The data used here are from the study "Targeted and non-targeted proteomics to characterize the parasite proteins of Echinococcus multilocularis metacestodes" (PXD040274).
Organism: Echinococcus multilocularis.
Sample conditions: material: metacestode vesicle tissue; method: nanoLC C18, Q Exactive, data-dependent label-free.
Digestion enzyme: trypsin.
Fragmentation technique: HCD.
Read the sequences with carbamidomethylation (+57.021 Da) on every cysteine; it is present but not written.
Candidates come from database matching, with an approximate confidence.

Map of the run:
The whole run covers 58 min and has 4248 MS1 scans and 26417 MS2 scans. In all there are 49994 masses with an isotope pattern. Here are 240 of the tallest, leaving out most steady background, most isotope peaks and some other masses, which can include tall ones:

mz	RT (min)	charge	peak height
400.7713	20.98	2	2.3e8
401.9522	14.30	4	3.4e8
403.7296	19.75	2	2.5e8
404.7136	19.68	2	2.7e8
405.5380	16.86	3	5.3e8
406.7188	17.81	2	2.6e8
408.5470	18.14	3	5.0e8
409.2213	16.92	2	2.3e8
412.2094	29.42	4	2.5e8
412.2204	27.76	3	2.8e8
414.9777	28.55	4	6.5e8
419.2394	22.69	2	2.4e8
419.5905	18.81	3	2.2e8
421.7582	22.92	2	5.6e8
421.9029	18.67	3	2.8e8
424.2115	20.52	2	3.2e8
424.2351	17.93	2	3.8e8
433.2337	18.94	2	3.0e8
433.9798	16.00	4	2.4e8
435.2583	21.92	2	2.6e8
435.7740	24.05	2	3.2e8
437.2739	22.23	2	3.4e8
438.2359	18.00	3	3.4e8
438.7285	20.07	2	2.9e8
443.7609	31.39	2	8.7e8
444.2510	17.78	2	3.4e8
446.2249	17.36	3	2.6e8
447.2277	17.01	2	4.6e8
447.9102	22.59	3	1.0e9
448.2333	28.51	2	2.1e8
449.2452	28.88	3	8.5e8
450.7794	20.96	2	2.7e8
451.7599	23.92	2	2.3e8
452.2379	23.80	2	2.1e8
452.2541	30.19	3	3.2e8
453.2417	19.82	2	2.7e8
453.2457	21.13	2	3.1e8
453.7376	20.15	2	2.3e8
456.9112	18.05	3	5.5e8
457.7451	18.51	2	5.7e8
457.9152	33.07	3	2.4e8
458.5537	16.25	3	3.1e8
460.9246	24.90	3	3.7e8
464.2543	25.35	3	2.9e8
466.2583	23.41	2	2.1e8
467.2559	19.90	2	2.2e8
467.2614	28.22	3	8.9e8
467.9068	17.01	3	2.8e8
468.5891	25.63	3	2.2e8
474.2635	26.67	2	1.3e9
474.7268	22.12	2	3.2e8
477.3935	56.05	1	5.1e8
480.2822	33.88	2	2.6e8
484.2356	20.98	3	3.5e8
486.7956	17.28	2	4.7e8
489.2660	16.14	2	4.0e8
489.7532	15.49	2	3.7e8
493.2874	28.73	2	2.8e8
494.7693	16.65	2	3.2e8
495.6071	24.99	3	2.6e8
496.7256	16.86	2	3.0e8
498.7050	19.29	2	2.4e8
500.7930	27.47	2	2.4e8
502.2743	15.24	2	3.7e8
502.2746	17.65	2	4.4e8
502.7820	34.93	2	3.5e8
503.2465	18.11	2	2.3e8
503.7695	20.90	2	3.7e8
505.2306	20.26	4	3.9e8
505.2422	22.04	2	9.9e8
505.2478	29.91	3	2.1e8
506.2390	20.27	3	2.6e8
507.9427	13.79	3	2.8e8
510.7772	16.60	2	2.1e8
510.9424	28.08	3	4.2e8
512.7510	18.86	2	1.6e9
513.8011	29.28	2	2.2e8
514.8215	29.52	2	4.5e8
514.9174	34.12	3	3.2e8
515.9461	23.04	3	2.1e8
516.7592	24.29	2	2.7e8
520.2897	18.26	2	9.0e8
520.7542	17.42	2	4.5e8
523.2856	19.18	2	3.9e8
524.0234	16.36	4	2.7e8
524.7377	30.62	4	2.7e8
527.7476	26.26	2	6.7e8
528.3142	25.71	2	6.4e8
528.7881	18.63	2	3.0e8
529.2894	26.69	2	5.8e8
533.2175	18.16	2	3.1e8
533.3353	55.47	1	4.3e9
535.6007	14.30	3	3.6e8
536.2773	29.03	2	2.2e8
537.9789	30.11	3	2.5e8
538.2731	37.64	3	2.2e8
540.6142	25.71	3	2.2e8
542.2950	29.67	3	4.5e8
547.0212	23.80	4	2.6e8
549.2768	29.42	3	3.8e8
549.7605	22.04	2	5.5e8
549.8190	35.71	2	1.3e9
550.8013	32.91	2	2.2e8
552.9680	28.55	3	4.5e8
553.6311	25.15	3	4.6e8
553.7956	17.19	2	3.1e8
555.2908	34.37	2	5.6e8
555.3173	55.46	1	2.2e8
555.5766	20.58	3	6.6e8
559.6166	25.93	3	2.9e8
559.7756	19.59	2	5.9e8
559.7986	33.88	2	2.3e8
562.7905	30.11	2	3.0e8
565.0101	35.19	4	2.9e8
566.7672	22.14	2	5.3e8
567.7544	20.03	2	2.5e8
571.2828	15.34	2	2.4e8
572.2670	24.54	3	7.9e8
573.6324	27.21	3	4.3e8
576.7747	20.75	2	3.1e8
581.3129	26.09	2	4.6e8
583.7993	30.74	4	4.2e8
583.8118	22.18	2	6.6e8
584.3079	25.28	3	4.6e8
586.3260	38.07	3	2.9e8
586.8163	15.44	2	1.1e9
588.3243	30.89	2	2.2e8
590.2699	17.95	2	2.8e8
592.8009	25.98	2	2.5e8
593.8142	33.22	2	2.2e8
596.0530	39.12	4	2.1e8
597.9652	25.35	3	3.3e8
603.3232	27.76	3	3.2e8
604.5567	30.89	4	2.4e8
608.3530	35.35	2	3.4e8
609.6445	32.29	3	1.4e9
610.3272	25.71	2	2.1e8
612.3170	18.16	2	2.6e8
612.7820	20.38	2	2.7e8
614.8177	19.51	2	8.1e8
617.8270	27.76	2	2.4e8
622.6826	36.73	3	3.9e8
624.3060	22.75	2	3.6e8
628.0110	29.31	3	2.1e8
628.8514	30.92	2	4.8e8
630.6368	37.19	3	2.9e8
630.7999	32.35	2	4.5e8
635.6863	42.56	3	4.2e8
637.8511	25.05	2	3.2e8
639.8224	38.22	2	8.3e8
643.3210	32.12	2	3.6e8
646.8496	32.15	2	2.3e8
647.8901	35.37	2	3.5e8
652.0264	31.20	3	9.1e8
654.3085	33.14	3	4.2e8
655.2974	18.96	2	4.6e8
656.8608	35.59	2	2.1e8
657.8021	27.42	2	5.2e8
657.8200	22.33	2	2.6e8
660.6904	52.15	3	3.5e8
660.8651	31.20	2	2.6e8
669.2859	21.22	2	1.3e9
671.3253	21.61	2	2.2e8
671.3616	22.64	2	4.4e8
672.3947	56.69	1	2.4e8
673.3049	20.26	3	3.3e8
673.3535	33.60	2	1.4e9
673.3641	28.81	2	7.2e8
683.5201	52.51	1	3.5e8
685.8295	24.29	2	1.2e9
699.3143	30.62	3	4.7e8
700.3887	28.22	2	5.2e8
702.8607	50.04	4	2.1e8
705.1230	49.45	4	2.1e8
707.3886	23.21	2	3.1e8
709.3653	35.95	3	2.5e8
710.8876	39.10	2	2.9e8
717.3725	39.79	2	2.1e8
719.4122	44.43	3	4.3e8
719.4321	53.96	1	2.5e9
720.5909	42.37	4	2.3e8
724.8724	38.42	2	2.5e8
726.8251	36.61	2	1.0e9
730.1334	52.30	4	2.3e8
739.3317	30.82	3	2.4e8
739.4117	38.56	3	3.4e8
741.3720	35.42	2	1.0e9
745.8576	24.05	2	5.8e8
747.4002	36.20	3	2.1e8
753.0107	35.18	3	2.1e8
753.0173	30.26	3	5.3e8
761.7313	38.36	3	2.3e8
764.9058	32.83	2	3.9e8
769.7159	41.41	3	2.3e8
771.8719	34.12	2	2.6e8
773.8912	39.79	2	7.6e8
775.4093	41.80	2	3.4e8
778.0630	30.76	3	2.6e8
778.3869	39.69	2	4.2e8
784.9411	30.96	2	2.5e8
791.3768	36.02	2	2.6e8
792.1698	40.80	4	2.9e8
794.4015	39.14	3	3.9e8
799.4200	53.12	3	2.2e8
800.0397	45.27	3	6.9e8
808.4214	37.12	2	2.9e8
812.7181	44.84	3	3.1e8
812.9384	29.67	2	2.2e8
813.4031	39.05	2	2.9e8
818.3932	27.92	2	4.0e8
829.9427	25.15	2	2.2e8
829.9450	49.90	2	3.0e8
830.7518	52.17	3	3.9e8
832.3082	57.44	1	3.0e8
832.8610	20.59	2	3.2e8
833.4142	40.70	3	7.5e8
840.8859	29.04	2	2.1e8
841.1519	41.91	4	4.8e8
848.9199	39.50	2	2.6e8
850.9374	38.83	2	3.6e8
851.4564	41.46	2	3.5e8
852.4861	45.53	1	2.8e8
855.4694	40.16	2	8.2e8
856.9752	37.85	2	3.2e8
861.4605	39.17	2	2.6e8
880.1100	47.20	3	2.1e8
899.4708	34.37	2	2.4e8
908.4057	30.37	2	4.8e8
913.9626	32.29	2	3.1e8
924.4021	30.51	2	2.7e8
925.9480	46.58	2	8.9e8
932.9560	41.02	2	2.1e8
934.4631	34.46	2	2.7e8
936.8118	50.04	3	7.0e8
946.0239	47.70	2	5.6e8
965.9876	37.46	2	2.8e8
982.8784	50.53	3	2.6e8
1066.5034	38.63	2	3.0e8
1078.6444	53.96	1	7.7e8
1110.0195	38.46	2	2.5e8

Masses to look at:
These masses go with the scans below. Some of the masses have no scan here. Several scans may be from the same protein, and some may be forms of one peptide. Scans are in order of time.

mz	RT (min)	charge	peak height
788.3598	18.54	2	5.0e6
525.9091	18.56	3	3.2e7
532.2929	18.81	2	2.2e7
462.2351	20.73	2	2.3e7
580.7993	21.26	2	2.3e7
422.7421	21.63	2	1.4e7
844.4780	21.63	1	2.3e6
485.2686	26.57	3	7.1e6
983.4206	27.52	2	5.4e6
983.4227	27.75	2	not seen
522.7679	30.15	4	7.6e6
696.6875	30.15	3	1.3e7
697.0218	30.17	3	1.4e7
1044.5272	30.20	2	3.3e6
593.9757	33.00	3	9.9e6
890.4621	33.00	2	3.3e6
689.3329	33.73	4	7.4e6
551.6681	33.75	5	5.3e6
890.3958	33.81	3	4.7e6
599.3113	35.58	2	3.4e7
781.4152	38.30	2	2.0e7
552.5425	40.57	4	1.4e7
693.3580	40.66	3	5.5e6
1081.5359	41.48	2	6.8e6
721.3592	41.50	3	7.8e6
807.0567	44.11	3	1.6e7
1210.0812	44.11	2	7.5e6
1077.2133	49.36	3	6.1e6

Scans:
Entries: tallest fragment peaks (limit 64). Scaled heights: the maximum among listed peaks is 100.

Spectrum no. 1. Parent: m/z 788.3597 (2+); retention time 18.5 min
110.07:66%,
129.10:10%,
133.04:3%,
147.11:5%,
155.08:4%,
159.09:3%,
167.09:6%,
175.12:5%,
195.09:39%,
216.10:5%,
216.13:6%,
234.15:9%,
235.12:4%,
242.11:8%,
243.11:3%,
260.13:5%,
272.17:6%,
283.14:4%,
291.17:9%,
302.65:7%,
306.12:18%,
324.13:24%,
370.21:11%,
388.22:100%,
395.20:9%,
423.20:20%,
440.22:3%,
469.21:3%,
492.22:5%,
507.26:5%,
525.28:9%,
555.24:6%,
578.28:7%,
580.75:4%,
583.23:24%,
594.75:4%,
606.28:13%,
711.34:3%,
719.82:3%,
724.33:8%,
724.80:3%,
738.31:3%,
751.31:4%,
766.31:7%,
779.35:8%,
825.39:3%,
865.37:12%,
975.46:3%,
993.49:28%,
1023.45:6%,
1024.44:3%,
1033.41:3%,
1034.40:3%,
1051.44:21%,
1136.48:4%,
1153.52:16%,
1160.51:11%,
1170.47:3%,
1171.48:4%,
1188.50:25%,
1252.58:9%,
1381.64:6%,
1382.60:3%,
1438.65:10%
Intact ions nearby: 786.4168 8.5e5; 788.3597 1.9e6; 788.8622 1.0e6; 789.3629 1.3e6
Likeliest peptide: HGEVCPANWHPGSK (confidence 0.99)
Source protein: Thioredoxin peroxidase (EmTRX, Q86M52)
Fragment matches: 110.07 [immonium H] | 129.10 [y_1-H2O] | 133.04 [immonium C(cam)] | 147.11 [y_1] | 155.08 [PG internal] | 159.09 [immonium W] | 167.09 [a_2] | 195.09 [b_2] | 216.13 [y_2-H2O] | 234.15 [y_2] | 235.12 [HP internal] | 242.11 [PGS internal] | 283.14 [PAN internal] | 291.17 [y_3] | 306.12 [b_3-H2O] | 324.13 [b_3] | 370.21 [y_4-H2O] | 388.22 [y_4] | 395.20 [a_4] | 423.20 [b_4] | 507.26 [y_5-H2O] | 525.28 [y_5] | 555.24 [a_5] | 583.23 [b_5] | 594.75 [b_10++] | 606.28 [PANWH internal] | 779.35 [p-H2O++] | 865.37 [b_8] | 993.49 [y_9] | 1023.45 [a_9] | 1034.40 [b_9-NH3] | 1051.44 [b_9] | 1136.48 [y_10-NH3] | 1153.52 [y_10] | 1160.51 [a_10] | 1171.48 [b_10-NH3] | 1188.50 [b_10] | 1252.58 [y_11] | 1381.64 [y_12] | 1438.65 [y_13]

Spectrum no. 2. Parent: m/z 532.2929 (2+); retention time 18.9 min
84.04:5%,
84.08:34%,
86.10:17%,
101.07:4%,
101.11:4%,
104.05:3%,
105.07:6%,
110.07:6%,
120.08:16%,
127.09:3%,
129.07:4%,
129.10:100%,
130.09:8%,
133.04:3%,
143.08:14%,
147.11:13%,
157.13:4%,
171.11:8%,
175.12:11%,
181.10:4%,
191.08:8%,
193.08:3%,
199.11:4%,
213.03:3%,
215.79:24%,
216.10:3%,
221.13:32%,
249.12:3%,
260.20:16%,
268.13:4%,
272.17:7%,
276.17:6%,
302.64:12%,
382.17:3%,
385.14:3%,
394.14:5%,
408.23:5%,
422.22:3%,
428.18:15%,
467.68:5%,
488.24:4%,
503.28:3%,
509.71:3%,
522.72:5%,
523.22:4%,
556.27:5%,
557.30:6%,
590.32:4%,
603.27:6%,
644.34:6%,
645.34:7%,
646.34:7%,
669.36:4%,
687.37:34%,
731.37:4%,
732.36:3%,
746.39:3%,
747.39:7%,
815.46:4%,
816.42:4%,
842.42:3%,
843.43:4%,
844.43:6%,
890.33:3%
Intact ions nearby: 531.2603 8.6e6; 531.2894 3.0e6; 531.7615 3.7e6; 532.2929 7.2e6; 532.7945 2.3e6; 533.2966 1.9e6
Likeliest peptide: TFKPSAGDLK (confidence 0.99)
Source protein: Thioredoxin peroxidase (EmTRX, Q86M52)
Fragment matches: 84.08 [immonium K-NH3] | 86.10 [immonium L/I] | 101.11 [immonium K] | 120.08 [immonium F] | 129.10 [y_1-H2O] | 130.09 [y_1-NH3] | 147.11 [y_1] | 216.10 [SAG internal] | 221.13 [a_2] | 249.12 [b_2] | 260.20 [y_2] | 408.23 [y_8++] | 428.18 [PSAGD internal] | 503.28 [y_5] | 590.32 [y_6] | 669.36 [y_7-H2O] | 687.37 [y_7] | 815.46 [y_8]

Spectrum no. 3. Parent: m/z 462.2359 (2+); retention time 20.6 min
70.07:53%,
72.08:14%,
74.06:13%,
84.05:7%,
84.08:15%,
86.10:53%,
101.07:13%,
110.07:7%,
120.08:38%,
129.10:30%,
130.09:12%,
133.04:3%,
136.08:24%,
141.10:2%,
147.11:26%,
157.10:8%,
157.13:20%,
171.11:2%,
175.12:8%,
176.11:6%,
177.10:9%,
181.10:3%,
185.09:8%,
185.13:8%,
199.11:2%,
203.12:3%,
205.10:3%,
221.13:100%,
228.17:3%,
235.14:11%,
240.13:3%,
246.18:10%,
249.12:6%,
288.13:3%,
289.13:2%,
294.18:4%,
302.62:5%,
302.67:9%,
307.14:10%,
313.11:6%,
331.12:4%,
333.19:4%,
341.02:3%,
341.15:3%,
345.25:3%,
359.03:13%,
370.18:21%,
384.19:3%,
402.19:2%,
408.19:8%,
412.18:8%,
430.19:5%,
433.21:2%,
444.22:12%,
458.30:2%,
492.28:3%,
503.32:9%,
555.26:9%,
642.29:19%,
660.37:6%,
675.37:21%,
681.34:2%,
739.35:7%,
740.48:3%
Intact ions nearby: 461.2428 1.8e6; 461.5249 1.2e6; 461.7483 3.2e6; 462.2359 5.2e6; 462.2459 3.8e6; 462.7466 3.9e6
Likeliest peptide: LAPSFTCK (confidence 0.99)
Source protein: Thioredoxin peroxidase (EmTRX, Q86M52)
Fragment matches: 70.07 [immonium P] | 74.06 [immonium T] | 84.08 [immonium K-NH3] | 86.10 [immonium L/I] | 120.08 [immonium F] | 129.10 [y_1-H2O] | 130.09 [y_1-NH3] | 133.04 [immonium C(cam)] | 147.11 [y_1] | 157.13 [a_2] | 185.13 [b_2] | 289.13 [y_2-H2O] | 307.14 [y_2] | 370.18 [y_6++] | 408.19 [y_3] | 433.21 [PSFT internal] | 555.26 [y_4] | 642.29 [y_5] | 739.35 [y_6]

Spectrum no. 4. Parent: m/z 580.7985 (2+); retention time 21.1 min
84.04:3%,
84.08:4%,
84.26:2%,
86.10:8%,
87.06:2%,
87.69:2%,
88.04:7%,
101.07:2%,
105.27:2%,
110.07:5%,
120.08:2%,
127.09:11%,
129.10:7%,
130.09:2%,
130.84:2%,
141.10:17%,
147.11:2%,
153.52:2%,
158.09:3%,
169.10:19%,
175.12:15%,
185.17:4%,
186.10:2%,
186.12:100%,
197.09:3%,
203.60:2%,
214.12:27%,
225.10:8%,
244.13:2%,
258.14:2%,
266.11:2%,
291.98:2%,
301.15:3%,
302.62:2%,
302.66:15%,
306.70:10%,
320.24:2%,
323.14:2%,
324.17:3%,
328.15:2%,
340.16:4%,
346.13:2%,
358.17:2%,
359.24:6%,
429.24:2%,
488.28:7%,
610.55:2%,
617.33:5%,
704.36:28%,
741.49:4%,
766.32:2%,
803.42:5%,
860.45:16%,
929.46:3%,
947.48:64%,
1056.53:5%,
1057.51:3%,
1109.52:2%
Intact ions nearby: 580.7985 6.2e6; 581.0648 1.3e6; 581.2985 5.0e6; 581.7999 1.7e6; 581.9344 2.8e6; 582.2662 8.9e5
Likeliest peptide: NVSGVSEEALR (confidence 0.99)
Source protein: Spectrin alpha actinin (EmuJ_000151600, A0A087VZH0)
Fragment matches: 84.04 [immonium E-H2O] | 86.10 [immonium L/I] | 87.06 [a_1] | 158.09 [y_1-NH3] | 175.12 [y_1] | 186.12 [a_2] | 197.09 [b_2-NH3] | 214.12 [b_2] | 244.13 [VSG internal] | 301.15 [b_3] | 340.16 [b_4-H2O] | 358.17 [b_4] | 359.24 [y_3] | 488.28 [y_4] | 617.33 [y_5] | 704.36 [y_6] | 803.42 [y_7] | 860.45 [y_8] | 947.48 [y_9]

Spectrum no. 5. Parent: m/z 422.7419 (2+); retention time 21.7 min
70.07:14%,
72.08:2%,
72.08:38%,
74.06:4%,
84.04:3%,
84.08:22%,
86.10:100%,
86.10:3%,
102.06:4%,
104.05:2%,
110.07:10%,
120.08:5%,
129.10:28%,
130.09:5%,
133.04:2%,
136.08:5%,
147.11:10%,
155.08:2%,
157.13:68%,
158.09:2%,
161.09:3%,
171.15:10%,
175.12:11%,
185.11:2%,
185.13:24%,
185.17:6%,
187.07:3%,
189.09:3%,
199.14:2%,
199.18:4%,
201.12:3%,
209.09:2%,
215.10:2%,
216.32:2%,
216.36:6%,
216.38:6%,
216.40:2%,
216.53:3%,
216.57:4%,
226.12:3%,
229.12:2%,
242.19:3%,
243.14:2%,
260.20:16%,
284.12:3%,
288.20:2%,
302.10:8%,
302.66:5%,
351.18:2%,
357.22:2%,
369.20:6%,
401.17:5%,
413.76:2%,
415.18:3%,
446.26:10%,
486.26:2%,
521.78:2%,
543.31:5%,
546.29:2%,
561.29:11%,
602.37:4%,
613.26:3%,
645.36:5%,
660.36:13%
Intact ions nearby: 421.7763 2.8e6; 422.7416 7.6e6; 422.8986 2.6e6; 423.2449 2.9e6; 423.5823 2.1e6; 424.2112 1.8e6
Likeliest peptide: ALVDGELK (confidence 0.98)
Source protein: Thioredoxin peroxidase (EmTRX, Q86M52)
Fragment matches: 72.08 [immonium V] | 84.04 [immonium E-H2O] | 84.08 [immonium K-NH3] | 86.10 [immonium L/I] | 102.06 [immonium E] | 129.10 [y_1-H2O] | 130.09 [y_1-NH3] | 147.11 [y_1] | 157.13 [a_2] | 185.13 [b_2] | 187.07 [GE internal] | 215.10 [VD internal] | 242.19 [y_2-H2O] | 243.14 [EL internal] | 260.20 [y_2] | 302.10 [DGE internal] | 401.17 [VDGE internal] | 415.18 [DGEL internal] | 446.26 [y_4] | 561.29 [y_5] | 660.36 [y_6]

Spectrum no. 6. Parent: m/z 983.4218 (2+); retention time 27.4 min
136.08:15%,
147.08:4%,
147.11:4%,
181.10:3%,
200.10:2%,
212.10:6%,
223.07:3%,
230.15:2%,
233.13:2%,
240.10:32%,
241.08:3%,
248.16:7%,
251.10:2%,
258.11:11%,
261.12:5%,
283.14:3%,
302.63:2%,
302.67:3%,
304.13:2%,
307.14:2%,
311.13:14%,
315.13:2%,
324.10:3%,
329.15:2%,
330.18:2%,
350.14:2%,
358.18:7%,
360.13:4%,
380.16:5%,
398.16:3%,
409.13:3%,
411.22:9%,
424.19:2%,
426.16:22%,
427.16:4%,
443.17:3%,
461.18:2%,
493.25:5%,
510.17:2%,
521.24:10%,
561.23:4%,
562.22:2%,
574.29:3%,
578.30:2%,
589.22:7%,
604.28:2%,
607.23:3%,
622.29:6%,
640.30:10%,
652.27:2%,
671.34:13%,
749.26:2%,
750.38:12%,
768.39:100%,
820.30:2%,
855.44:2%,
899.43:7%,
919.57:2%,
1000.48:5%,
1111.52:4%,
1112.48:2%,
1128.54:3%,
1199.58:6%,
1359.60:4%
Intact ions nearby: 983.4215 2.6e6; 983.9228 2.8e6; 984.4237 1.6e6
Likeliest peptide: EQADYCAQTMPPYYTK (confidence 0.99)
Source protein: Spectrin alpha actinin (EmuJ_000151600, A0A087VZH0)
Fragment matches: 136.08 [immonium Y] | 147.11 [y_1] | 200.10 [QA internal] | 230.15 [y_2-H2O] | 233.13 [PY-CO internal] | 240.10 [b_2-H2O] | 241.08 [b_2-NH3] | 248.16 [y_2] | 258.11 [b_2] | 261.12 [PY internal] | 311.13 [b_3-H2O] | 315.13 [QAD internal] | 324.10 [YC internal] | 329.15 [b_3] | 350.14 [ADY internal] | 358.18 [PPY internal] | 360.13 [CAQ internal] | 411.22 [y_3] | 424.19 [PYY internal] | 426.16 [b_4-H2O] | 510.17 [ADYC internal] | 521.24 [PPYY internal] | 574.29 [y_4] | 589.22 [b_5-H2O] | 607.23 [b_5] | 622.29 [PPYYT internal] | 671.34 [y_5] | 749.26 [b_6-H2O] | 750.38 [y_6-H2O] | 768.39 [y_6] | 820.30 [b_7-H2O] | 899.43 [y_7] | 1000.48 [y_8] | 1111.52 [y_9-NH3] | 1128.54 [y_9] | 1199.58 [y_10] | 1359.60 [y_11]

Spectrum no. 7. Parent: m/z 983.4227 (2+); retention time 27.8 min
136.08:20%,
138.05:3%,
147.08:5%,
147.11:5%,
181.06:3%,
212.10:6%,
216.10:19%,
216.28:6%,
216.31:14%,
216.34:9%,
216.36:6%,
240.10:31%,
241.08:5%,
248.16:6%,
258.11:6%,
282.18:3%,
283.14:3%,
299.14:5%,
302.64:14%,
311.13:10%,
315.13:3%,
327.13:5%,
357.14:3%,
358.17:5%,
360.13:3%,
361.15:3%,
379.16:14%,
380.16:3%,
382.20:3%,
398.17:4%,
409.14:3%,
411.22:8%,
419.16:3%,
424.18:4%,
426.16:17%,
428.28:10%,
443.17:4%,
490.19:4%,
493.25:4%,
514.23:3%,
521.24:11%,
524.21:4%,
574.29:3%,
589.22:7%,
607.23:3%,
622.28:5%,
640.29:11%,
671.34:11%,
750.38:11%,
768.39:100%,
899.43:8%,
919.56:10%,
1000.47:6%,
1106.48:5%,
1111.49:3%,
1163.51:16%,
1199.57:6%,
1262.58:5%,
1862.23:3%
Same precursor as scan 6 and at about the same time. Shared peaks include that scan's y_2, y_3, y_4, y_5, y_6, y_7, y_8 and y_10.
Likeliest peptide: EQADYCAQTMPPYYTK (confidence 0.99)
Source protein: Spectrin alpha actinin (EmuJ_000151600, A0A087VZH0)
Fragment matches: 136.08 [immonium Y] | 147.11 [y_1] | 240.10 [b_2-H2O] | 241.08 [b_2-NH3] | 248.16 [y_2] | 258.11 [b_2] | 299.14 [YY-CO internal] | 311.13 [b_3-H2O] | 315.13 [QAD internal] | 327.13 [YY internal] | 358.17 [PPY internal] | 360.13 [CAQ internal] | 411.22 [y_3] | 424.18 [PYY internal] | 426.16 [b_4-H2O] | 521.24 [PPYY internal] | 574.29 [y_4] | 589.22 [b_5-H2O] | 607.23 [b_5] | 671.34 [y_5] | 750.38 [y_6-H2O] | 768.39 [y_6] | 899.43 [y_7] | 1000.47 [y_8] | 1199.57 [y_10]

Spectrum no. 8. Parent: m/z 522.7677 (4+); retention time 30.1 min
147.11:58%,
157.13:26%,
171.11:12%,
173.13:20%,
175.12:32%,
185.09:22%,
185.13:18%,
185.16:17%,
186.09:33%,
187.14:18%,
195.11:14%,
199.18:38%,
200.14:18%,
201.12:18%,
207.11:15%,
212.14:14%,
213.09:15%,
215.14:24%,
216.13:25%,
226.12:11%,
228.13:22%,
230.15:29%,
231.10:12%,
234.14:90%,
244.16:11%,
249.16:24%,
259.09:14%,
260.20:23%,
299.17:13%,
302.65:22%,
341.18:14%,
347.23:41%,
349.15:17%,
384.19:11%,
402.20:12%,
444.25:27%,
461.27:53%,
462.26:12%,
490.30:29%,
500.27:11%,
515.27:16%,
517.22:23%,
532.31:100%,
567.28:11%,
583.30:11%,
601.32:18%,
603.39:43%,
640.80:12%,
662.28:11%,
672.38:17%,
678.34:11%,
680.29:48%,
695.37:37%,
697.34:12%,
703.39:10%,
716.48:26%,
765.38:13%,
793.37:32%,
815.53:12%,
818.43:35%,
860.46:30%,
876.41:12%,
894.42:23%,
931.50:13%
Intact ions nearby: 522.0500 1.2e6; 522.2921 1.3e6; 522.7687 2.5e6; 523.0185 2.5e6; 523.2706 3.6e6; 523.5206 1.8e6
Likeliest peptide: DGTKDYITKEELYANLSK (confidence 0.99)
Source protein: Spectrin alpha actinin (EmuJ_000151600, A0A087VZH0)
Fragment matches: 147.11 [y_1] | 173.13 [LS-CO internal] | 186.09 [AN internal] | 187.14 [IT-CO internal] | 200.14 [NL-CO internal] | 201.12 [LS internal] | 212.14 [TK-H2O internal] | 215.14 [IT internal] | 216.13 [y_2-H2O] | 228.13 [NL internal] | 230.15 [TK internal] | 231.10 [EE-CO internal] | 234.14 [y_2] | 259.09 [EE internal] | 299.17 [ANL internal] | 347.23 [y_3] | 349.15 [YAN internal] | 384.19 [b_4-H2O] | 402.20 [b_4] | 444.25 [y_4-NH3] | 461.27 [y_4] | 500.27 [KEEL internal] | 515.27 [y_5-NH3] | 517.22 [b_5] | 532.31 [y_5] | 567.28 [b_10-H2O++] | 640.80 [b_11++] | 662.28 [b_6-H2O] | 678.34 [y_6-NH3] | 680.29 [b_6] | 695.37 [y_6] | 697.34 [b_12++] | 765.38 [a_7] | 793.37 [b_7] | 876.41 [b_8-H2O] | 894.42 [b_8]

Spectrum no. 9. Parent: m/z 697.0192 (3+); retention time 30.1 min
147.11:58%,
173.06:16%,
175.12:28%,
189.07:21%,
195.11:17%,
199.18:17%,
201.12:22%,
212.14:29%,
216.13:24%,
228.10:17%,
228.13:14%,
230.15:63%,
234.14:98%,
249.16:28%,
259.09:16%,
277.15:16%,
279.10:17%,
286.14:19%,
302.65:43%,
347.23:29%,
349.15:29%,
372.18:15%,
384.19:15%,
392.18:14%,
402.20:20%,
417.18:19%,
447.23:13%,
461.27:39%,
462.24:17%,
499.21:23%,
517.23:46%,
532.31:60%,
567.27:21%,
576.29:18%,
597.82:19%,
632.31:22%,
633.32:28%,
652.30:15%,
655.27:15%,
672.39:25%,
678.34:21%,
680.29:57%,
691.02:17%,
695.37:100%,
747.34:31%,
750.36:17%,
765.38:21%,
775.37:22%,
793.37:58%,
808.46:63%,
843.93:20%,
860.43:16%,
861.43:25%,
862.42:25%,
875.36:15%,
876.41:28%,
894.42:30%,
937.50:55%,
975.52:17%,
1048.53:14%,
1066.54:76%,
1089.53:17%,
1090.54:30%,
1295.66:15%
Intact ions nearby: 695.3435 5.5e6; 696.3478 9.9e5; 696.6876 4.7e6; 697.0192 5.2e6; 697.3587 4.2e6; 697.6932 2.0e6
Likeliest peptide: DGTKDYITKEELYANLSK selected as M+1 (confidence 0.99)
Source protein: Spectrin alpha actinin (EmuJ_000151600, A0A087VZH0)
Fragment matches: 147.11 [y_1] | 173.06 [b_2] | 201.12 [LS internal] | 212.14 [TK-H2O internal] | 216.13 [y_2-H2O] | 228.13 [NL internal] | 230.15 [TK internal] | 234.14 [y_2] | 249.16 [YI-CO internal] | 259.09 [EE internal] | 277.15 [YI internal] | 279.10 [DY internal] | 347.23 [y_3] | 349.15 [YAN internal] | 372.18 [EEL internal] | 384.19 [b_4-H2O] | 392.18 [DYI internal] | 402.20 [b_4] | 461.27 [y_4] | 462.24 [LYAN internal] | 499.21 [b_5-H2O] | 517.23 [b_5] | 532.31 [y_5] | 567.27 [b_10-H2O++] | 576.29 [b_10++] | 597.82 [y_10++] | 678.34 [y_6-NH3] | 680.29 [b_6] | 691.02 [p-NH3+++] | 695.37 [y_6] | 765.38 [a_7] | 775.37 [b_7-H2O] | 793.37 [b_7] | 808.46 [y_7] | 843.93 [y_14++] | 862.42 [b_15-H2O++] | 876.41 [b_8-H2O] | 894.42 [b_8] | 937.50 [y_8] | 1048.53 [y_9-H2O] | 1066.54 [y_9] | 1295.66 [y_11]

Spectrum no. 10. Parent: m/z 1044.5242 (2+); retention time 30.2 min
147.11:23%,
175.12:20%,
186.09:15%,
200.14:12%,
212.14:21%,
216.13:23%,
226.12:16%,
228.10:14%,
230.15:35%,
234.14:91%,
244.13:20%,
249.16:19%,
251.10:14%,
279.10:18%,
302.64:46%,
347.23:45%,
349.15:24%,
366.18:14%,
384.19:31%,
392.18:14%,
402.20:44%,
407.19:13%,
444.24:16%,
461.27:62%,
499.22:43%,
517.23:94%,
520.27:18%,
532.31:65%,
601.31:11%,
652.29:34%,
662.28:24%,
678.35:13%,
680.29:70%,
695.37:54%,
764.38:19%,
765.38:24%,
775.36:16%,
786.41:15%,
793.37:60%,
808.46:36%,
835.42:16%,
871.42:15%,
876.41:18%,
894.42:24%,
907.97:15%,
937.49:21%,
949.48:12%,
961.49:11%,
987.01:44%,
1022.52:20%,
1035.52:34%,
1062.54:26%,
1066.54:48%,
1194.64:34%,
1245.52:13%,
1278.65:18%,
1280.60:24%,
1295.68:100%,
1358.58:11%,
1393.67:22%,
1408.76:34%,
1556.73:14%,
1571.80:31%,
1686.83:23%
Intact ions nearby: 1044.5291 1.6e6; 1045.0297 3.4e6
Same neutral mass as scan 8, in a different charge state and at about the same time. Shared peaks include scan 8's b_7, b_8, y_1, y_2, y_3, y_4, y_5 and y_6.
Likeliest peptide: DGTKDYITKEELYANLSK (confidence 0.99)
Source protein: Spectrin alpha actinin (EmuJ_000151600, A0A087VZH0)
Fragment matches: 147.11 [y_1] | 186.09 [AN internal] | 212.14 [TK-H2O internal] | 216.13 [y_2-H2O] | 230.15 [TK internal] | 234.14 [y_2] | 244.13 [KD internal] | 251.10 [DY-CO internal] | 279.10 [DY internal] | 347.23 [y_3] | 349.15 [YAN internal] | 384.19 [b_4-H2O] | 392.18 [DYI internal] | 402.20 [b_4] | 407.19 [KDY internal] | 444.24 [y_4-NH3] | 461.27 [y_4] | 499.22 [b_5-H2O] | 517.23 [b_5] | 520.27 [KDYI internal] | 532.31 [y_5] | 652.29 [a_6] | 662.28 [b_6-H2O] | 678.35 [y_6-NH3] | 680.29 [b_6] | 695.37 [y_6] | 765.38 [a_7] | 775.36 [b_7-H2O] | 786.41 [y_13++] | 793.37 [b_7] | 808.46 [y_7] | 835.42 [y_14-NH3++] | 871.42 [b_15++] | 876.41 [b_8-H2O] | 894.42 [b_8] | 907.97 [y_15++] | 937.49 [y_8] | 987.01 [y_17++] | 1022.52 [b_9] | 1035.52 [p-H2O++] | 1066.54 [y_9] | 1194.64 [y_10] | 1278.65 [y_11-NH3] | 1280.60 [b_11] | 1295.68 [y_11] | 1393.67 [b_12] | 1408.76 [y_12] | 1556.73 [b_13] | 1571.80 [y_13] | 1686.83 [y_14]

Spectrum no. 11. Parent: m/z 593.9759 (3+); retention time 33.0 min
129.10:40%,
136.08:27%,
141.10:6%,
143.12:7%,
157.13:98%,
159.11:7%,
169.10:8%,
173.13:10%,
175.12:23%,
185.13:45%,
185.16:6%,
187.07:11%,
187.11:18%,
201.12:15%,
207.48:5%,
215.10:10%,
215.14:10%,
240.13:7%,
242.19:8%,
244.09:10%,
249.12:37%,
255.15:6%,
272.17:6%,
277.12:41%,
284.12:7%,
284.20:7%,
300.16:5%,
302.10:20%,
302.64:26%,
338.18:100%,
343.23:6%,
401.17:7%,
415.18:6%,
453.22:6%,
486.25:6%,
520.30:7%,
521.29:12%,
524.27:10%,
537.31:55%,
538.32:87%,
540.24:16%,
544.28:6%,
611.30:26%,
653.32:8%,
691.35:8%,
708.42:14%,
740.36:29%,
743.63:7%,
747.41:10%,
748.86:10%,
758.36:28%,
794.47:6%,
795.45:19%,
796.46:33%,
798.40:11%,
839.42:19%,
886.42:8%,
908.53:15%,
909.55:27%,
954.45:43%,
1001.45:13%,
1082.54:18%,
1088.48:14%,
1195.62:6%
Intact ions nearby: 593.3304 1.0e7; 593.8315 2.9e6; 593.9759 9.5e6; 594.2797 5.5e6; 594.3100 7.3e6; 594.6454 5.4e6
Against scan 5, this peptide measures about 935.44 Da heavier. Shared peaks include scan 5's b_2. Shifted by that mass: scan 5's y_1 to 1082.54 (y_9 here), y_2 to 1195.62 (y_10 here).
Likeliest peptide: ALVDGELKDVSLSDYR (confidence 0.99)
Source protein: Thioredoxin peroxidase (EmTRX, Q86M52)
Fragment matches: 136.08 [immonium Y] | 157.13 [a_2] | 175.12 [y_1] | 185.13 [b_2] | 284.20 [b_3] | 300.16 [GEL internal] | 302.10 [DGE internal] | 338.18 [y_2] | 401.17 [VDGE internal] | 415.18 [DGEL internal] | 540.24 [y_4] | 653.32 [y_5] | 691.35 [y_12++] | 740.36 [y_6] | 748.86 [y_13++] | 798.40 [y_14++] | 839.42 [y_7] | 954.45 [y_8] | 1082.54 [y_9] | 1195.62 [y_10]
Apparently also in the isolation window: VSDQFSAMFR (2+), giving 187.11 [b_2] | 524.27 [y_4] | 611.30 [y_5] | 758.36 [y_6] | 886.42 [y_7] | 1001.45 [y_8] | 1088.48 [y_9]

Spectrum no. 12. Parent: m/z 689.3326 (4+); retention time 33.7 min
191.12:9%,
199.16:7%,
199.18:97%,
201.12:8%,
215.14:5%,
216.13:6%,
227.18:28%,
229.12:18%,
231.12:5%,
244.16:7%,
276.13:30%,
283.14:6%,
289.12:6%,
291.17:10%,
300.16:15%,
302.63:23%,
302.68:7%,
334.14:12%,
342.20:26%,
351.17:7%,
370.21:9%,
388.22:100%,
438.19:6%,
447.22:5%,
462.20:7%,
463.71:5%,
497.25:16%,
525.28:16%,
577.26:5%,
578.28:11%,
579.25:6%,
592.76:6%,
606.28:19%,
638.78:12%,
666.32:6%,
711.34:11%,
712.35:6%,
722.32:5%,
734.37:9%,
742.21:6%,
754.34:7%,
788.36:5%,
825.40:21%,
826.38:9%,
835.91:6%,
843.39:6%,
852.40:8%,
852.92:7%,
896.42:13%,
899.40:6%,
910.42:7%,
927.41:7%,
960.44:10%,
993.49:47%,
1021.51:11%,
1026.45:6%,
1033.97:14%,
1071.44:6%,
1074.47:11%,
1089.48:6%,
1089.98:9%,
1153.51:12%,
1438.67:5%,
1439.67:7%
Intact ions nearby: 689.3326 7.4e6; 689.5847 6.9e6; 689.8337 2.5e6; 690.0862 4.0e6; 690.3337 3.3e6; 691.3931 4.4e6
Compared with scan 1, the neutral mass is about 1178.60 Da heavier. The peaks in common include that scan's y_3, y_4, y_5, y_9, y_10 and y_13.
Likeliest peptide: LLDAFQFTDKHGEVCPANWHPGSK (confidence 0.99)
Source protein: Thioredoxin peroxidase (EmTRX, Q86M52)
Fragment matches: 199.18 [a_2] | 201.12 [LD-CO internal] | 216.13 [y_2-H2O] | 227.18 [b_2] | 229.12 [LD internal] | 276.13 [FQ internal] | 283.14 [PAN internal] | 291.17 [y_3] | 300.16 [LDA internal] | 334.14 [DAF internal] | 342.20 [b_3] | 370.21 [y_4-H2O] | 388.22 [y_4] | 438.19 [NWH internal] | 447.22 [LDAF internal] | 462.20 [DAFQ internal] | 497.25 [y_9++] | 525.28 [y_5] | 577.26 [y_10++] | 606.28 [PANWH internal] | 788.36 [y_14++] | 825.40 [y_7] | 843.39 [y_22+++] | 852.40 [y_15++] | 896.42 [y_8] | 960.44 [y_17++] | 993.49 [y_9] | 1033.97 [y_18++] | 1089.48 [y_19-NH3++] | 1089.98 [y_19-NH3++ M+1] | 1153.51 [y_10] | 1438.67 [y_13] | 1439.67 [y_13 M+1]

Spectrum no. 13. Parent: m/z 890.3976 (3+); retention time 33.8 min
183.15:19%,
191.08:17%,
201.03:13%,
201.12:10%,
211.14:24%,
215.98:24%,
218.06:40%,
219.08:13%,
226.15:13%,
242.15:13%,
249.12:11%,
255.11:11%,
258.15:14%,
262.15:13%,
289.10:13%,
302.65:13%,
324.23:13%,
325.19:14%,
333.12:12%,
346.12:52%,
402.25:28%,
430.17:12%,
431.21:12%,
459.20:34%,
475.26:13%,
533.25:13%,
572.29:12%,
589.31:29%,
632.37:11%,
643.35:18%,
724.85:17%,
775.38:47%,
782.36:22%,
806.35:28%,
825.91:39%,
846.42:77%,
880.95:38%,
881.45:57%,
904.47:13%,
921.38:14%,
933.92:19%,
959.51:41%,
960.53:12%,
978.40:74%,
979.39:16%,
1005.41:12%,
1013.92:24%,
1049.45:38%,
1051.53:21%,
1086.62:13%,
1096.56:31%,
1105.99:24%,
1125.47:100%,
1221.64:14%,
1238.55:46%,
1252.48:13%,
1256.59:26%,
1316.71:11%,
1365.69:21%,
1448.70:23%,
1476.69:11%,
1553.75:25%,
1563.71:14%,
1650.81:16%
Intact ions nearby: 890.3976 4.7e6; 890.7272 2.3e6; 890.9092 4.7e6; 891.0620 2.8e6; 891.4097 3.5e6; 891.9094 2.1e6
Likeliest peptide: GCQLLACSTDSGYCHLAWNNVSR (confidence 0.99)
Source protein: Thioredoxin peroxidase (EmTRX, Q86M52)
Fragment matches: 218.06 [b_2] | 262.15 [y_2] | 346.12 [b_3] | 431.21 [a_4] | 459.20 [b_4] | 475.26 [y_4] | 572.29 [b_5] | 589.31 [y_5] | 775.38 [y_6] | 782.36 [y_13++] | 846.42 [y_7] | 933.92 [y_16++] | 959.51 [y_8] | 1005.41 [y_17-NH3++] | 1013.92 [y_17++] | 1049.45 [y_18++] | 1096.56 [y_9] | 1105.99 [y_19++] | 1256.59 [y_10] | 1476.69 [y_12] | 1563.71 [y_13]

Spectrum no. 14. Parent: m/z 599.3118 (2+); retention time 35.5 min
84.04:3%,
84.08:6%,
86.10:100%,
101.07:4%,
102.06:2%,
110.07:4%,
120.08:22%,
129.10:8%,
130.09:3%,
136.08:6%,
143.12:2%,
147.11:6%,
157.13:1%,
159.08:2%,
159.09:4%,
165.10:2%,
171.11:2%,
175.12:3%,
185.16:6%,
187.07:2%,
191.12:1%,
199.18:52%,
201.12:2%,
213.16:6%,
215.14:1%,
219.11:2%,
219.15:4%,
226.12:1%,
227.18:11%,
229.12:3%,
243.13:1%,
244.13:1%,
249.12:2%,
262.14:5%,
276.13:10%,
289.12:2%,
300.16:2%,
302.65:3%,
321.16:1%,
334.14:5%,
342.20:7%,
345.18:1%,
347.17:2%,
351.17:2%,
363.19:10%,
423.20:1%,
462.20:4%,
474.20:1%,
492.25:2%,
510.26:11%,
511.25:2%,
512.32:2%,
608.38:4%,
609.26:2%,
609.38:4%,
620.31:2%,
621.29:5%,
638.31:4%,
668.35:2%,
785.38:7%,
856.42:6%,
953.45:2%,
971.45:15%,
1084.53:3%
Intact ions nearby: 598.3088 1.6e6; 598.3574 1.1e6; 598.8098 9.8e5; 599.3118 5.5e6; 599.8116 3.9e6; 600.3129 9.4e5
Likeliest peptide: LLDAFQFTDK (confidence 0.99)
Source protein: Thioredoxin peroxidase (EmTRX, Q86M52)
Fragment matches: 84.04 [immonium Q-NH3] | 84.08 [immonium K-NH3] | 86.10 [immonium L/I] | 101.07 [immonium Q] | 120.08 [immonium F] | 129.10 [y_1-H2O] | 130.09 [y_1-NH3] | 147.11 [y_1] | 159.08 [DA-CO internal] | 187.07 [DA internal] | 191.12 [AF-CO internal] | 199.18 [a_2] | 201.12 [LD-CO internal] | 219.11 [AF internal] | 227.18 [b_2] | 229.12 [LD internal] | 244.13 [y_2-H2O] | 249.12 [FT internal] | 262.14 [y_2] | 276.13 [FQ internal] | 300.16 [LDA internal] | 334.14 [DAF internal] | 342.20 [b_3] | 345.18 [y_3-H2O] | 347.17 [AFQ internal] | 363.19 [y_3] | 423.20 [FQF internal] | 462.20 [DAFQ internal] | 510.26 [y_4] | 621.29 [y_5-NH3] | 638.31 [y_5] | 785.38 [y_6] | 856.42 [y_7] | 971.45 [y_8] | 1084.53 [y_9]

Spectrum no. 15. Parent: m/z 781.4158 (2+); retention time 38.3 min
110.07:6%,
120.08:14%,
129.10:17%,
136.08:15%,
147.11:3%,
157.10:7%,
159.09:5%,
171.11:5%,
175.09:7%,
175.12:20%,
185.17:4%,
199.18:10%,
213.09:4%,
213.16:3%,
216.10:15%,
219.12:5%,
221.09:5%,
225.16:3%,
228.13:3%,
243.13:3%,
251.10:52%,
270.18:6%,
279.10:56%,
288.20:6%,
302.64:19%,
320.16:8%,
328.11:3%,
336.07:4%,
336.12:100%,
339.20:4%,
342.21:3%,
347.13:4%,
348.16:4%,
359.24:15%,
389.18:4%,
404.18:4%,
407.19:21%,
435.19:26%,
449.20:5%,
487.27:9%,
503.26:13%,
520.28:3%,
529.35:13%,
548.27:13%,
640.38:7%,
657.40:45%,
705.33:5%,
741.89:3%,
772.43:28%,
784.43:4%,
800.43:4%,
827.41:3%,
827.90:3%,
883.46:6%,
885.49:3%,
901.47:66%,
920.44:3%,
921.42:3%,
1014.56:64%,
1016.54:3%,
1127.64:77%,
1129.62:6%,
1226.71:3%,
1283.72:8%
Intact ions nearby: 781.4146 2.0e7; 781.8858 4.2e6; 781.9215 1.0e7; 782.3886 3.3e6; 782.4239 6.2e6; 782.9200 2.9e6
Likeliest peptide: DYGVLIEDQGIALR (confidence 0.99)
Source protein: Thioredoxin peroxidase (EmTRX, Q86M52)
Fragment matches: 129.10 [GV-CO internal] | 136.08 [immonium Y] | 157.10 [GV internal] | 171.11 [GI internal] | 175.12 [y_1] | 185.17 [VL-CO internal] | 213.16 [VL internal] | 221.09 [YG internal] | 243.13 [IE internal] | 251.10 [a_2] | 270.18 [GVL internal] | 279.10 [b_2] | 288.20 [y_2] | 320.16 [YGV internal] | 336.12 [b_3] | 342.21 [y_3-NH3] | 359.24 [y_3] | 407.19 [a_4] | 435.19 [b_4] | 520.28 [a_5] | 529.35 [y_5] | 548.27 [b_5] | 640.38 [y_6-NH3] | 657.40 [y_6] | 772.43 [y_7] | 883.46 [y_8-H2O] | 901.47 [y_8] | 1014.56 [y_9] | 1127.64 [y_10] | 1226.71 [y_11] | 1283.72 [y_12]

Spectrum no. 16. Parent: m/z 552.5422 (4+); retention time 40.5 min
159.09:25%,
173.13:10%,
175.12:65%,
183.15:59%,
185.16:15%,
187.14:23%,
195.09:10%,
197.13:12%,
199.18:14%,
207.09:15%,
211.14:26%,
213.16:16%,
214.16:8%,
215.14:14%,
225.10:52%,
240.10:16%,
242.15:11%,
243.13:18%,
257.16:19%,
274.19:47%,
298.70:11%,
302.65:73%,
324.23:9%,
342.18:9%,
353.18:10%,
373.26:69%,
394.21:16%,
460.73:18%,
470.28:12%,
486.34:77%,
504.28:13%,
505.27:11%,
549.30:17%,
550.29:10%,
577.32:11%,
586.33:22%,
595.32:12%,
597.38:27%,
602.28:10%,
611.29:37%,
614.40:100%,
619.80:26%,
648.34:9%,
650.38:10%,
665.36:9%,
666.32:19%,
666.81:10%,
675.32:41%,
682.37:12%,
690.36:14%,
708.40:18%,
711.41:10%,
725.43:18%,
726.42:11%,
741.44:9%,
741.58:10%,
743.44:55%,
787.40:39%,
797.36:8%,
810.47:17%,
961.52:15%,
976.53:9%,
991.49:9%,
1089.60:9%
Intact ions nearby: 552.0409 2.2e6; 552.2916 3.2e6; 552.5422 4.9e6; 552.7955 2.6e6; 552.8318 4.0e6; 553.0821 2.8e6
Likeliest peptide: HSTVGLSHTWDQLEQLVVR selected as M+2 (confidence 0.99)
Source protein: Spectrin alpha actinin (EmuJ_000151600, A0A087VZH0)
Fragment matches: 159.09 [immonium W] | 175.12 [y_1] | 185.16 [LV-CO internal] | 207.09 [b_2-H2O] | 213.16 [LV internal] | 214.16 [QL-CO internal] | 215.14 [LE-CO internal] | 225.10 [b_2] | 242.15 [QL internal] | 243.13 [LE internal] | 257.16 [y_2-NH3] | 274.19 [y_2] | 373.26 [y_3] | 460.73 [b_9++] | 486.34 [y_4] | 595.32 [b_6] | 597.38 [y_5-NH3] | 602.28 [b_11-H2O++] | 611.29 [b_11++] | 614.40 [y_5] | 666.81 [b_12-NH3++] | 675.32 [b_12++] | 725.43 [y_6-H2O] | 726.42 [y_6-NH3] | 743.44 [y_6]

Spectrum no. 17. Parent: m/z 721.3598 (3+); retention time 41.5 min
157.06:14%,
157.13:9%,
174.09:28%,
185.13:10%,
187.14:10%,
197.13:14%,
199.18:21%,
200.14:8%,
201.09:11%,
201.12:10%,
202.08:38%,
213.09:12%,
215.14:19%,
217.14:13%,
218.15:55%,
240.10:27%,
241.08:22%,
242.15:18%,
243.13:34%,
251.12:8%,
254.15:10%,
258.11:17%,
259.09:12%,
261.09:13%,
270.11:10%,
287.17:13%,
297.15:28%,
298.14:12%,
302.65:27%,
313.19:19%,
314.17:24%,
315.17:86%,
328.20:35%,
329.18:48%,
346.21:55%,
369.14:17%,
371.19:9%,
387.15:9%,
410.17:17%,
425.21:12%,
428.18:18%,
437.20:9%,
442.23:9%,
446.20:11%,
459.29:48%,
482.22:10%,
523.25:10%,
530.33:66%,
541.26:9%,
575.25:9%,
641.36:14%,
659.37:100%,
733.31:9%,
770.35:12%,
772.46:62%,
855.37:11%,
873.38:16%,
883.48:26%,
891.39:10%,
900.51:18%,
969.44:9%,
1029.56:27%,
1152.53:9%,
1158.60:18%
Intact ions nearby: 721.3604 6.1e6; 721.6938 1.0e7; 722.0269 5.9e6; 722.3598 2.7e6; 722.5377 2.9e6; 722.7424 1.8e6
Likeliest peptide: NSLMEGTGTLEEQLEAIQAK (confidence 0.99)
Source protein: Spectrin alpha actinin (EmuJ_000151600, A0A087VZH0)
Fragment matches: 157.13 [AI-CO internal] | 174.09 [a_2] | 185.13 [AI internal] | 187.14 [TL-CO internal] | 197.13 [TL-H2O internal] | 200.14 [y_2-H2O] | 201.09 [EA internal] | 201.12 [y_2-NH3] | 202.08 [b_2] | 215.14 [TL internal] | 218.15 [y_2] | 240.10 [EQ-H2O internal] | 241.08 [EE-H2O internal] | 242.15 [QL internal] | 243.13 [LE internal] | 258.11 [EQ internal] | 259.09 [EE internal] | 261.09 [ME internal] | 287.17 [a_3] | 297.15 [b_3-H2O] | 298.14 [b_3-NH3] | 313.19 [AIQ internal] | 314.17 [LEA internal] | 315.17 [b_3] | 328.20 [y_3-H2O] | 329.18 [y_3-NH3] | 346.21 [y_3] | 369.14 [EEQ-H2O internal] | 371.19 [EQL internal] | 387.15 [EEQ internal] | 442.23 [QLEA internal] | 446.20 [b_4] | 459.29 [y_4] | 530.33 [y_5] | 575.25 [b_5] | 641.36 [y_6-H2O] | 659.37 [y_6] | 733.31 [b_7] | 772.46 [y_7] | 873.38 [b_9-H2O] | 883.48 [y_8-NH3] | 891.39 [b_9] | 900.51 [y_8] | 1029.56 [y_9] | 1158.60 [y_10]

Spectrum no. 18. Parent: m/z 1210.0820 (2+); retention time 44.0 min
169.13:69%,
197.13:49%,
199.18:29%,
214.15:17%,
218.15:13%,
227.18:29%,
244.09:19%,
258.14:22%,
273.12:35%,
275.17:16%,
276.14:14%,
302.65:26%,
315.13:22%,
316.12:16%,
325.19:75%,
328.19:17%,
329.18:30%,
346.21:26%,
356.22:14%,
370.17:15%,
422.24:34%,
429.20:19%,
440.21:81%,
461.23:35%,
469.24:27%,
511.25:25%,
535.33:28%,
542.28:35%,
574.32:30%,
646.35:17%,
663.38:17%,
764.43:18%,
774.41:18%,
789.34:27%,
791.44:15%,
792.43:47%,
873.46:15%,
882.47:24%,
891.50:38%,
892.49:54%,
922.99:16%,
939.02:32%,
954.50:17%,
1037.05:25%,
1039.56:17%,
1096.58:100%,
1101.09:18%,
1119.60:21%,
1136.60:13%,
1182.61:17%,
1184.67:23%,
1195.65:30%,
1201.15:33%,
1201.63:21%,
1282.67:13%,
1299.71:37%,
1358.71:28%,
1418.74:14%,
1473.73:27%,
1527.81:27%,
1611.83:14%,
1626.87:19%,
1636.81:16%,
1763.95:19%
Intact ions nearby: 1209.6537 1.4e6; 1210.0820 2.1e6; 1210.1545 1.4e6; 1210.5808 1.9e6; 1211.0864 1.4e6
Likeliest peptide: SGQPVQDAYDYVGFTQQLFQK (confidence 0.99)
Source protein: Spectrin alpha actinin (EmuJ_000151600, A0A087VZH0)
Fragment matches: 258.14 [y_2-NH3] | 273.12 [b_3] | 275.17 [y_2] | 315.13 [QDA internal] | 325.19 [QPV internal] | 370.17 [b_4] | 422.24 [y_3] | 440.21 [PVQD internal] | 469.24 [b_5] | 511.25 [PVQDA internal] | 535.33 [y_4] | 646.35 [y_5-NH3] | 663.38 [y_5] | 774.41 [y_6-NH3] | 791.44 [y_6] | 892.49 [y_7] | 1039.56 [y_8] | 1096.58 [y_9] | 1195.65 [y_10] | 1358.71 [y_11] | 1473.73 [y_12] | 1636.81 [y_13]

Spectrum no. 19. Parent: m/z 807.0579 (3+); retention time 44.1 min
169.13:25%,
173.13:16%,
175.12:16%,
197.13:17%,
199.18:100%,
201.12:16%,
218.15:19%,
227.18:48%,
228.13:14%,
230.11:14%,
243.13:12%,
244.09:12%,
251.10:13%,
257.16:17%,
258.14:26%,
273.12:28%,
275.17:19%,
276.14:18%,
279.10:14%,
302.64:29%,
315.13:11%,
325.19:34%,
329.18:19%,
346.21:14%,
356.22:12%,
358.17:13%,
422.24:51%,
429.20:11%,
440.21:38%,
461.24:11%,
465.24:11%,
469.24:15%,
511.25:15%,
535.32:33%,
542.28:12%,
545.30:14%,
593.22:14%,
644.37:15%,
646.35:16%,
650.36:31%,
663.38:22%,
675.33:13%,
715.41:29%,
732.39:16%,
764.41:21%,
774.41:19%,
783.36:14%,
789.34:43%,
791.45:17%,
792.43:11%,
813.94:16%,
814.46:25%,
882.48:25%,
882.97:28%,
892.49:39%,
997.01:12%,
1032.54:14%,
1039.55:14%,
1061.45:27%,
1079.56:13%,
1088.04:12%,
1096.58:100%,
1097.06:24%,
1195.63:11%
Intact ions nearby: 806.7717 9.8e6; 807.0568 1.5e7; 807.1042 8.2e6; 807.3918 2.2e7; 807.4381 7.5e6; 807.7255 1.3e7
Same neutral mass as scan 18, at another charge and at about the same time. Recurring here: that scan's y_2, y_3, y_4, y_5, y_6, y_7, y_8 and y_9.
Likeliest peptide: SGQPVQDAYDYVGFTQQLFQK (confidence 0.99)
Source protein: Spectrin alpha actinin (EmuJ_000151600, A0A087VZH0)
Fragment matches: 257.16 [y_2-H2O] | 258.14 [y_2-NH3] | 273.12 [b_3] | 275.17 [y_2] | 315.13 [QDA internal] | 325.19 [QPV internal] | 358.17 [TQQ internal] | 422.24 [y_3] | 440.21 [PVQD internal] | 469.24 [b_5] | 511.25 [PVQDA internal] | 535.32 [y_4] | 646.35 [y_5-NH3] | 663.38 [y_5] | 774.41 [y_6-NH3] | 783.36 [b_8] | 791.45 [y_6] | 892.49 [y_7] | 1039.55 [y_8] | 1061.45 [b_10] | 1079.56 [y_9-NH3] | 1096.58 [y_9]
Apparently also in the isolation window: LLEADIHVLDDRLNQVLDQAK (3+), giving 218.15 [y_2] | 227.18 [b_2] | 346.21 [y_3] | 356.22 [b_3] | 461.24 [y_4] | 542.28 [b_5]

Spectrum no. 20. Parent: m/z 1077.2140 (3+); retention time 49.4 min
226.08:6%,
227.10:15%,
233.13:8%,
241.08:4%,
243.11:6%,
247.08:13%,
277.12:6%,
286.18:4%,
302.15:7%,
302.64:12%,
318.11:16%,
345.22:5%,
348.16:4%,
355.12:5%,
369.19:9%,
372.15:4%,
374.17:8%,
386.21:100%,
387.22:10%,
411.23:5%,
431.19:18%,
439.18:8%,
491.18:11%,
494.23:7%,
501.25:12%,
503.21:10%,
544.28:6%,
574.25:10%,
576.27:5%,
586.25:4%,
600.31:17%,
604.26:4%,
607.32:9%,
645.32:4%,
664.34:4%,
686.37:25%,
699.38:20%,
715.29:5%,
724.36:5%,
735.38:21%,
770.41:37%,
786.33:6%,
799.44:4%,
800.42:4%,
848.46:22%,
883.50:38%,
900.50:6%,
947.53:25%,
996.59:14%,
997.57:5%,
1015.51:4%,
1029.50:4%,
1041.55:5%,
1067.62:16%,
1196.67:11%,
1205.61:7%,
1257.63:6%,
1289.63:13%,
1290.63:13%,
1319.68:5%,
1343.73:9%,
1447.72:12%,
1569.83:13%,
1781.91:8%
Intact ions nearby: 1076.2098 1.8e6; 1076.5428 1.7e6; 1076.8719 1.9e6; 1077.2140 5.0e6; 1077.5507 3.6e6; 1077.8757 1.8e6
Likeliest peptide: ALGHDLQLVEENQPDPEFEAILAVVDPNR selected as M+1 (confidence 0.99)
Source protein: Spectrin alpha actinin (EmuJ_000151600, A0A087VZH0)
Fragment matches: 227.10 [PE internal] | 243.11 [NQ internal] | 277.12 [EF internal] | 348.16 [FEA internal] | 369.19 [y_3-NH3] | 372.15 [ENQ internal] | 374.17 [PEF internal] | 386.21 [y_3] | 411.23 [VVDP internal] | 439.18 [PDPE internal] | 494.23 [b_5] | 501.25 [y_4] | 503.21 [PEFE internal] | 574.25 [PEFEA internal] | 586.25 [PDPEF internal] | 600.31 [y_5] | 607.32 [b_6] | 699.38 [y_6] | 715.29 [PDPEFE internal] | 724.36 [b_13++] | 735.38 [b_7] | 770.41 [y_7] | 848.46 [b_8] | 883.50 [y_8] | 947.53 [b_9] | 996.59 [y_9] | 1015.51 [y_27+++] | 1067.62 [y_10] | 1196.67 [y_11] | 1205.61 [b_11] | 1319.68 [b_12] | 1343.73 [y_12] | 1447.72 [b_13] | 1569.83 [y_14] | 1781.91 [y_16]

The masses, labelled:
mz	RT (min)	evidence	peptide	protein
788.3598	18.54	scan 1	HGEVCPANWHPGSK	EmTRX
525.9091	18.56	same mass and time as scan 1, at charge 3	HGEVCPANWHPGSK	EmTRX
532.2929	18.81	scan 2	TFKPSAGDLK	EmTRX
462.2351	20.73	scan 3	LAPSFTCK	EmTRX
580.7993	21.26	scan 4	NVSGVSEEALR	Spectrin alpha actinin (A0A087VZH0)
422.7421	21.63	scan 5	ALVDGELK	EmTRX
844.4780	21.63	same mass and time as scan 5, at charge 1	ALVDGELK	EmTRX
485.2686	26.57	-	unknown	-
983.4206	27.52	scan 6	EQADYCAQTMPPYYTK	Spectrin alpha actinin (A0A087VZH0)
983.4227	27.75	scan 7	EQADYCAQTMPPYYTK	Spectrin alpha actinin (A0A087VZH0)
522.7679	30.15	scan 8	DGTKDYITKEELYANLSK	Spectrin alpha actinin (A0A087VZH0)
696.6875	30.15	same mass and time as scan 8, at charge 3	DGTKDYITKEELYANLSK	Spectrin alpha actinin (A0A087VZH0)
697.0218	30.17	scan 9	DGTKDYITKEELYANLSK selected as M+1	Spectrin alpha actinin (A0A087VZH0)
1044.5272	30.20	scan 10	DGTKDYITKEELYANLSK	Spectrin alpha actinin (A0A087VZH0)
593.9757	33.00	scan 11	ALVDGELKDVSLSDYR	EmTRX
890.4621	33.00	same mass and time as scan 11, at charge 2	ALVDGELKDVSLSDYR	EmTRX
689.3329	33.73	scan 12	LLDAFQFTDKHGEVCPANWHPGSK	EmTRX
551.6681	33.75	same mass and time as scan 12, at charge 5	LLDAFQFTDKHGEVCPANWHPGSK	EmTRX
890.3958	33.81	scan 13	GCQLLACSTDSGYCHLAWNNVSR	EmTRX
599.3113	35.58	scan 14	LLDAFQFTDK	EmTRX
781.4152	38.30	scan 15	DYGVLIEDQGIALR	EmTRX
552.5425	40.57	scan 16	HSTVGLSHTWDQLEQLVVR selected as M+2	Spectrin alpha actinin (A0A087VZH0)
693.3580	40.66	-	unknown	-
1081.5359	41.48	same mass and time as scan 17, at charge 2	NSLMEGTGTLEEQLEAIQAK	Spectrin alpha actinin (A0A087VZH0)
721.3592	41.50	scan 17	NSLMEGTGTLEEQLEAIQAK	Spectrin alpha actinin (A0A087VZH0)
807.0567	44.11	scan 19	SGQPVQDAYDYVGFTQQLFQK	Spectrin alpha actinin (A0A087VZH0)
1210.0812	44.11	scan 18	SGQPVQDAYDYVGFTQQLFQK	Spectrin alpha actinin (A0A087VZH0)
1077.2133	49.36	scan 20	ALGHDLQLVEENQPDPEFEAILAVVDPNR selected as M+1	Spectrin alpha actinin (A0A087VZH0)

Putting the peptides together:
- Scans 1, 2, 3, 5, 11, 12, 13, 14 and 15: 9 peptides of Thioredoxin peroxidase (EmTRX, Q86M52). These scans cover residues 8-31, 66-88, 111-124 and 155-188 of its 193 residues.
- Scans 4, 6, 7, 8, 9, 10, 16, 17, 18, 19 and 20: 7 peptides of Spectrin alpha actinin (EmuJ_000151600, A0A087VZH0). These scans cover residues 2189-2208, 2242-2260, 2273-2283, 2311-2339 and 2376-2430 of its 2430 residues.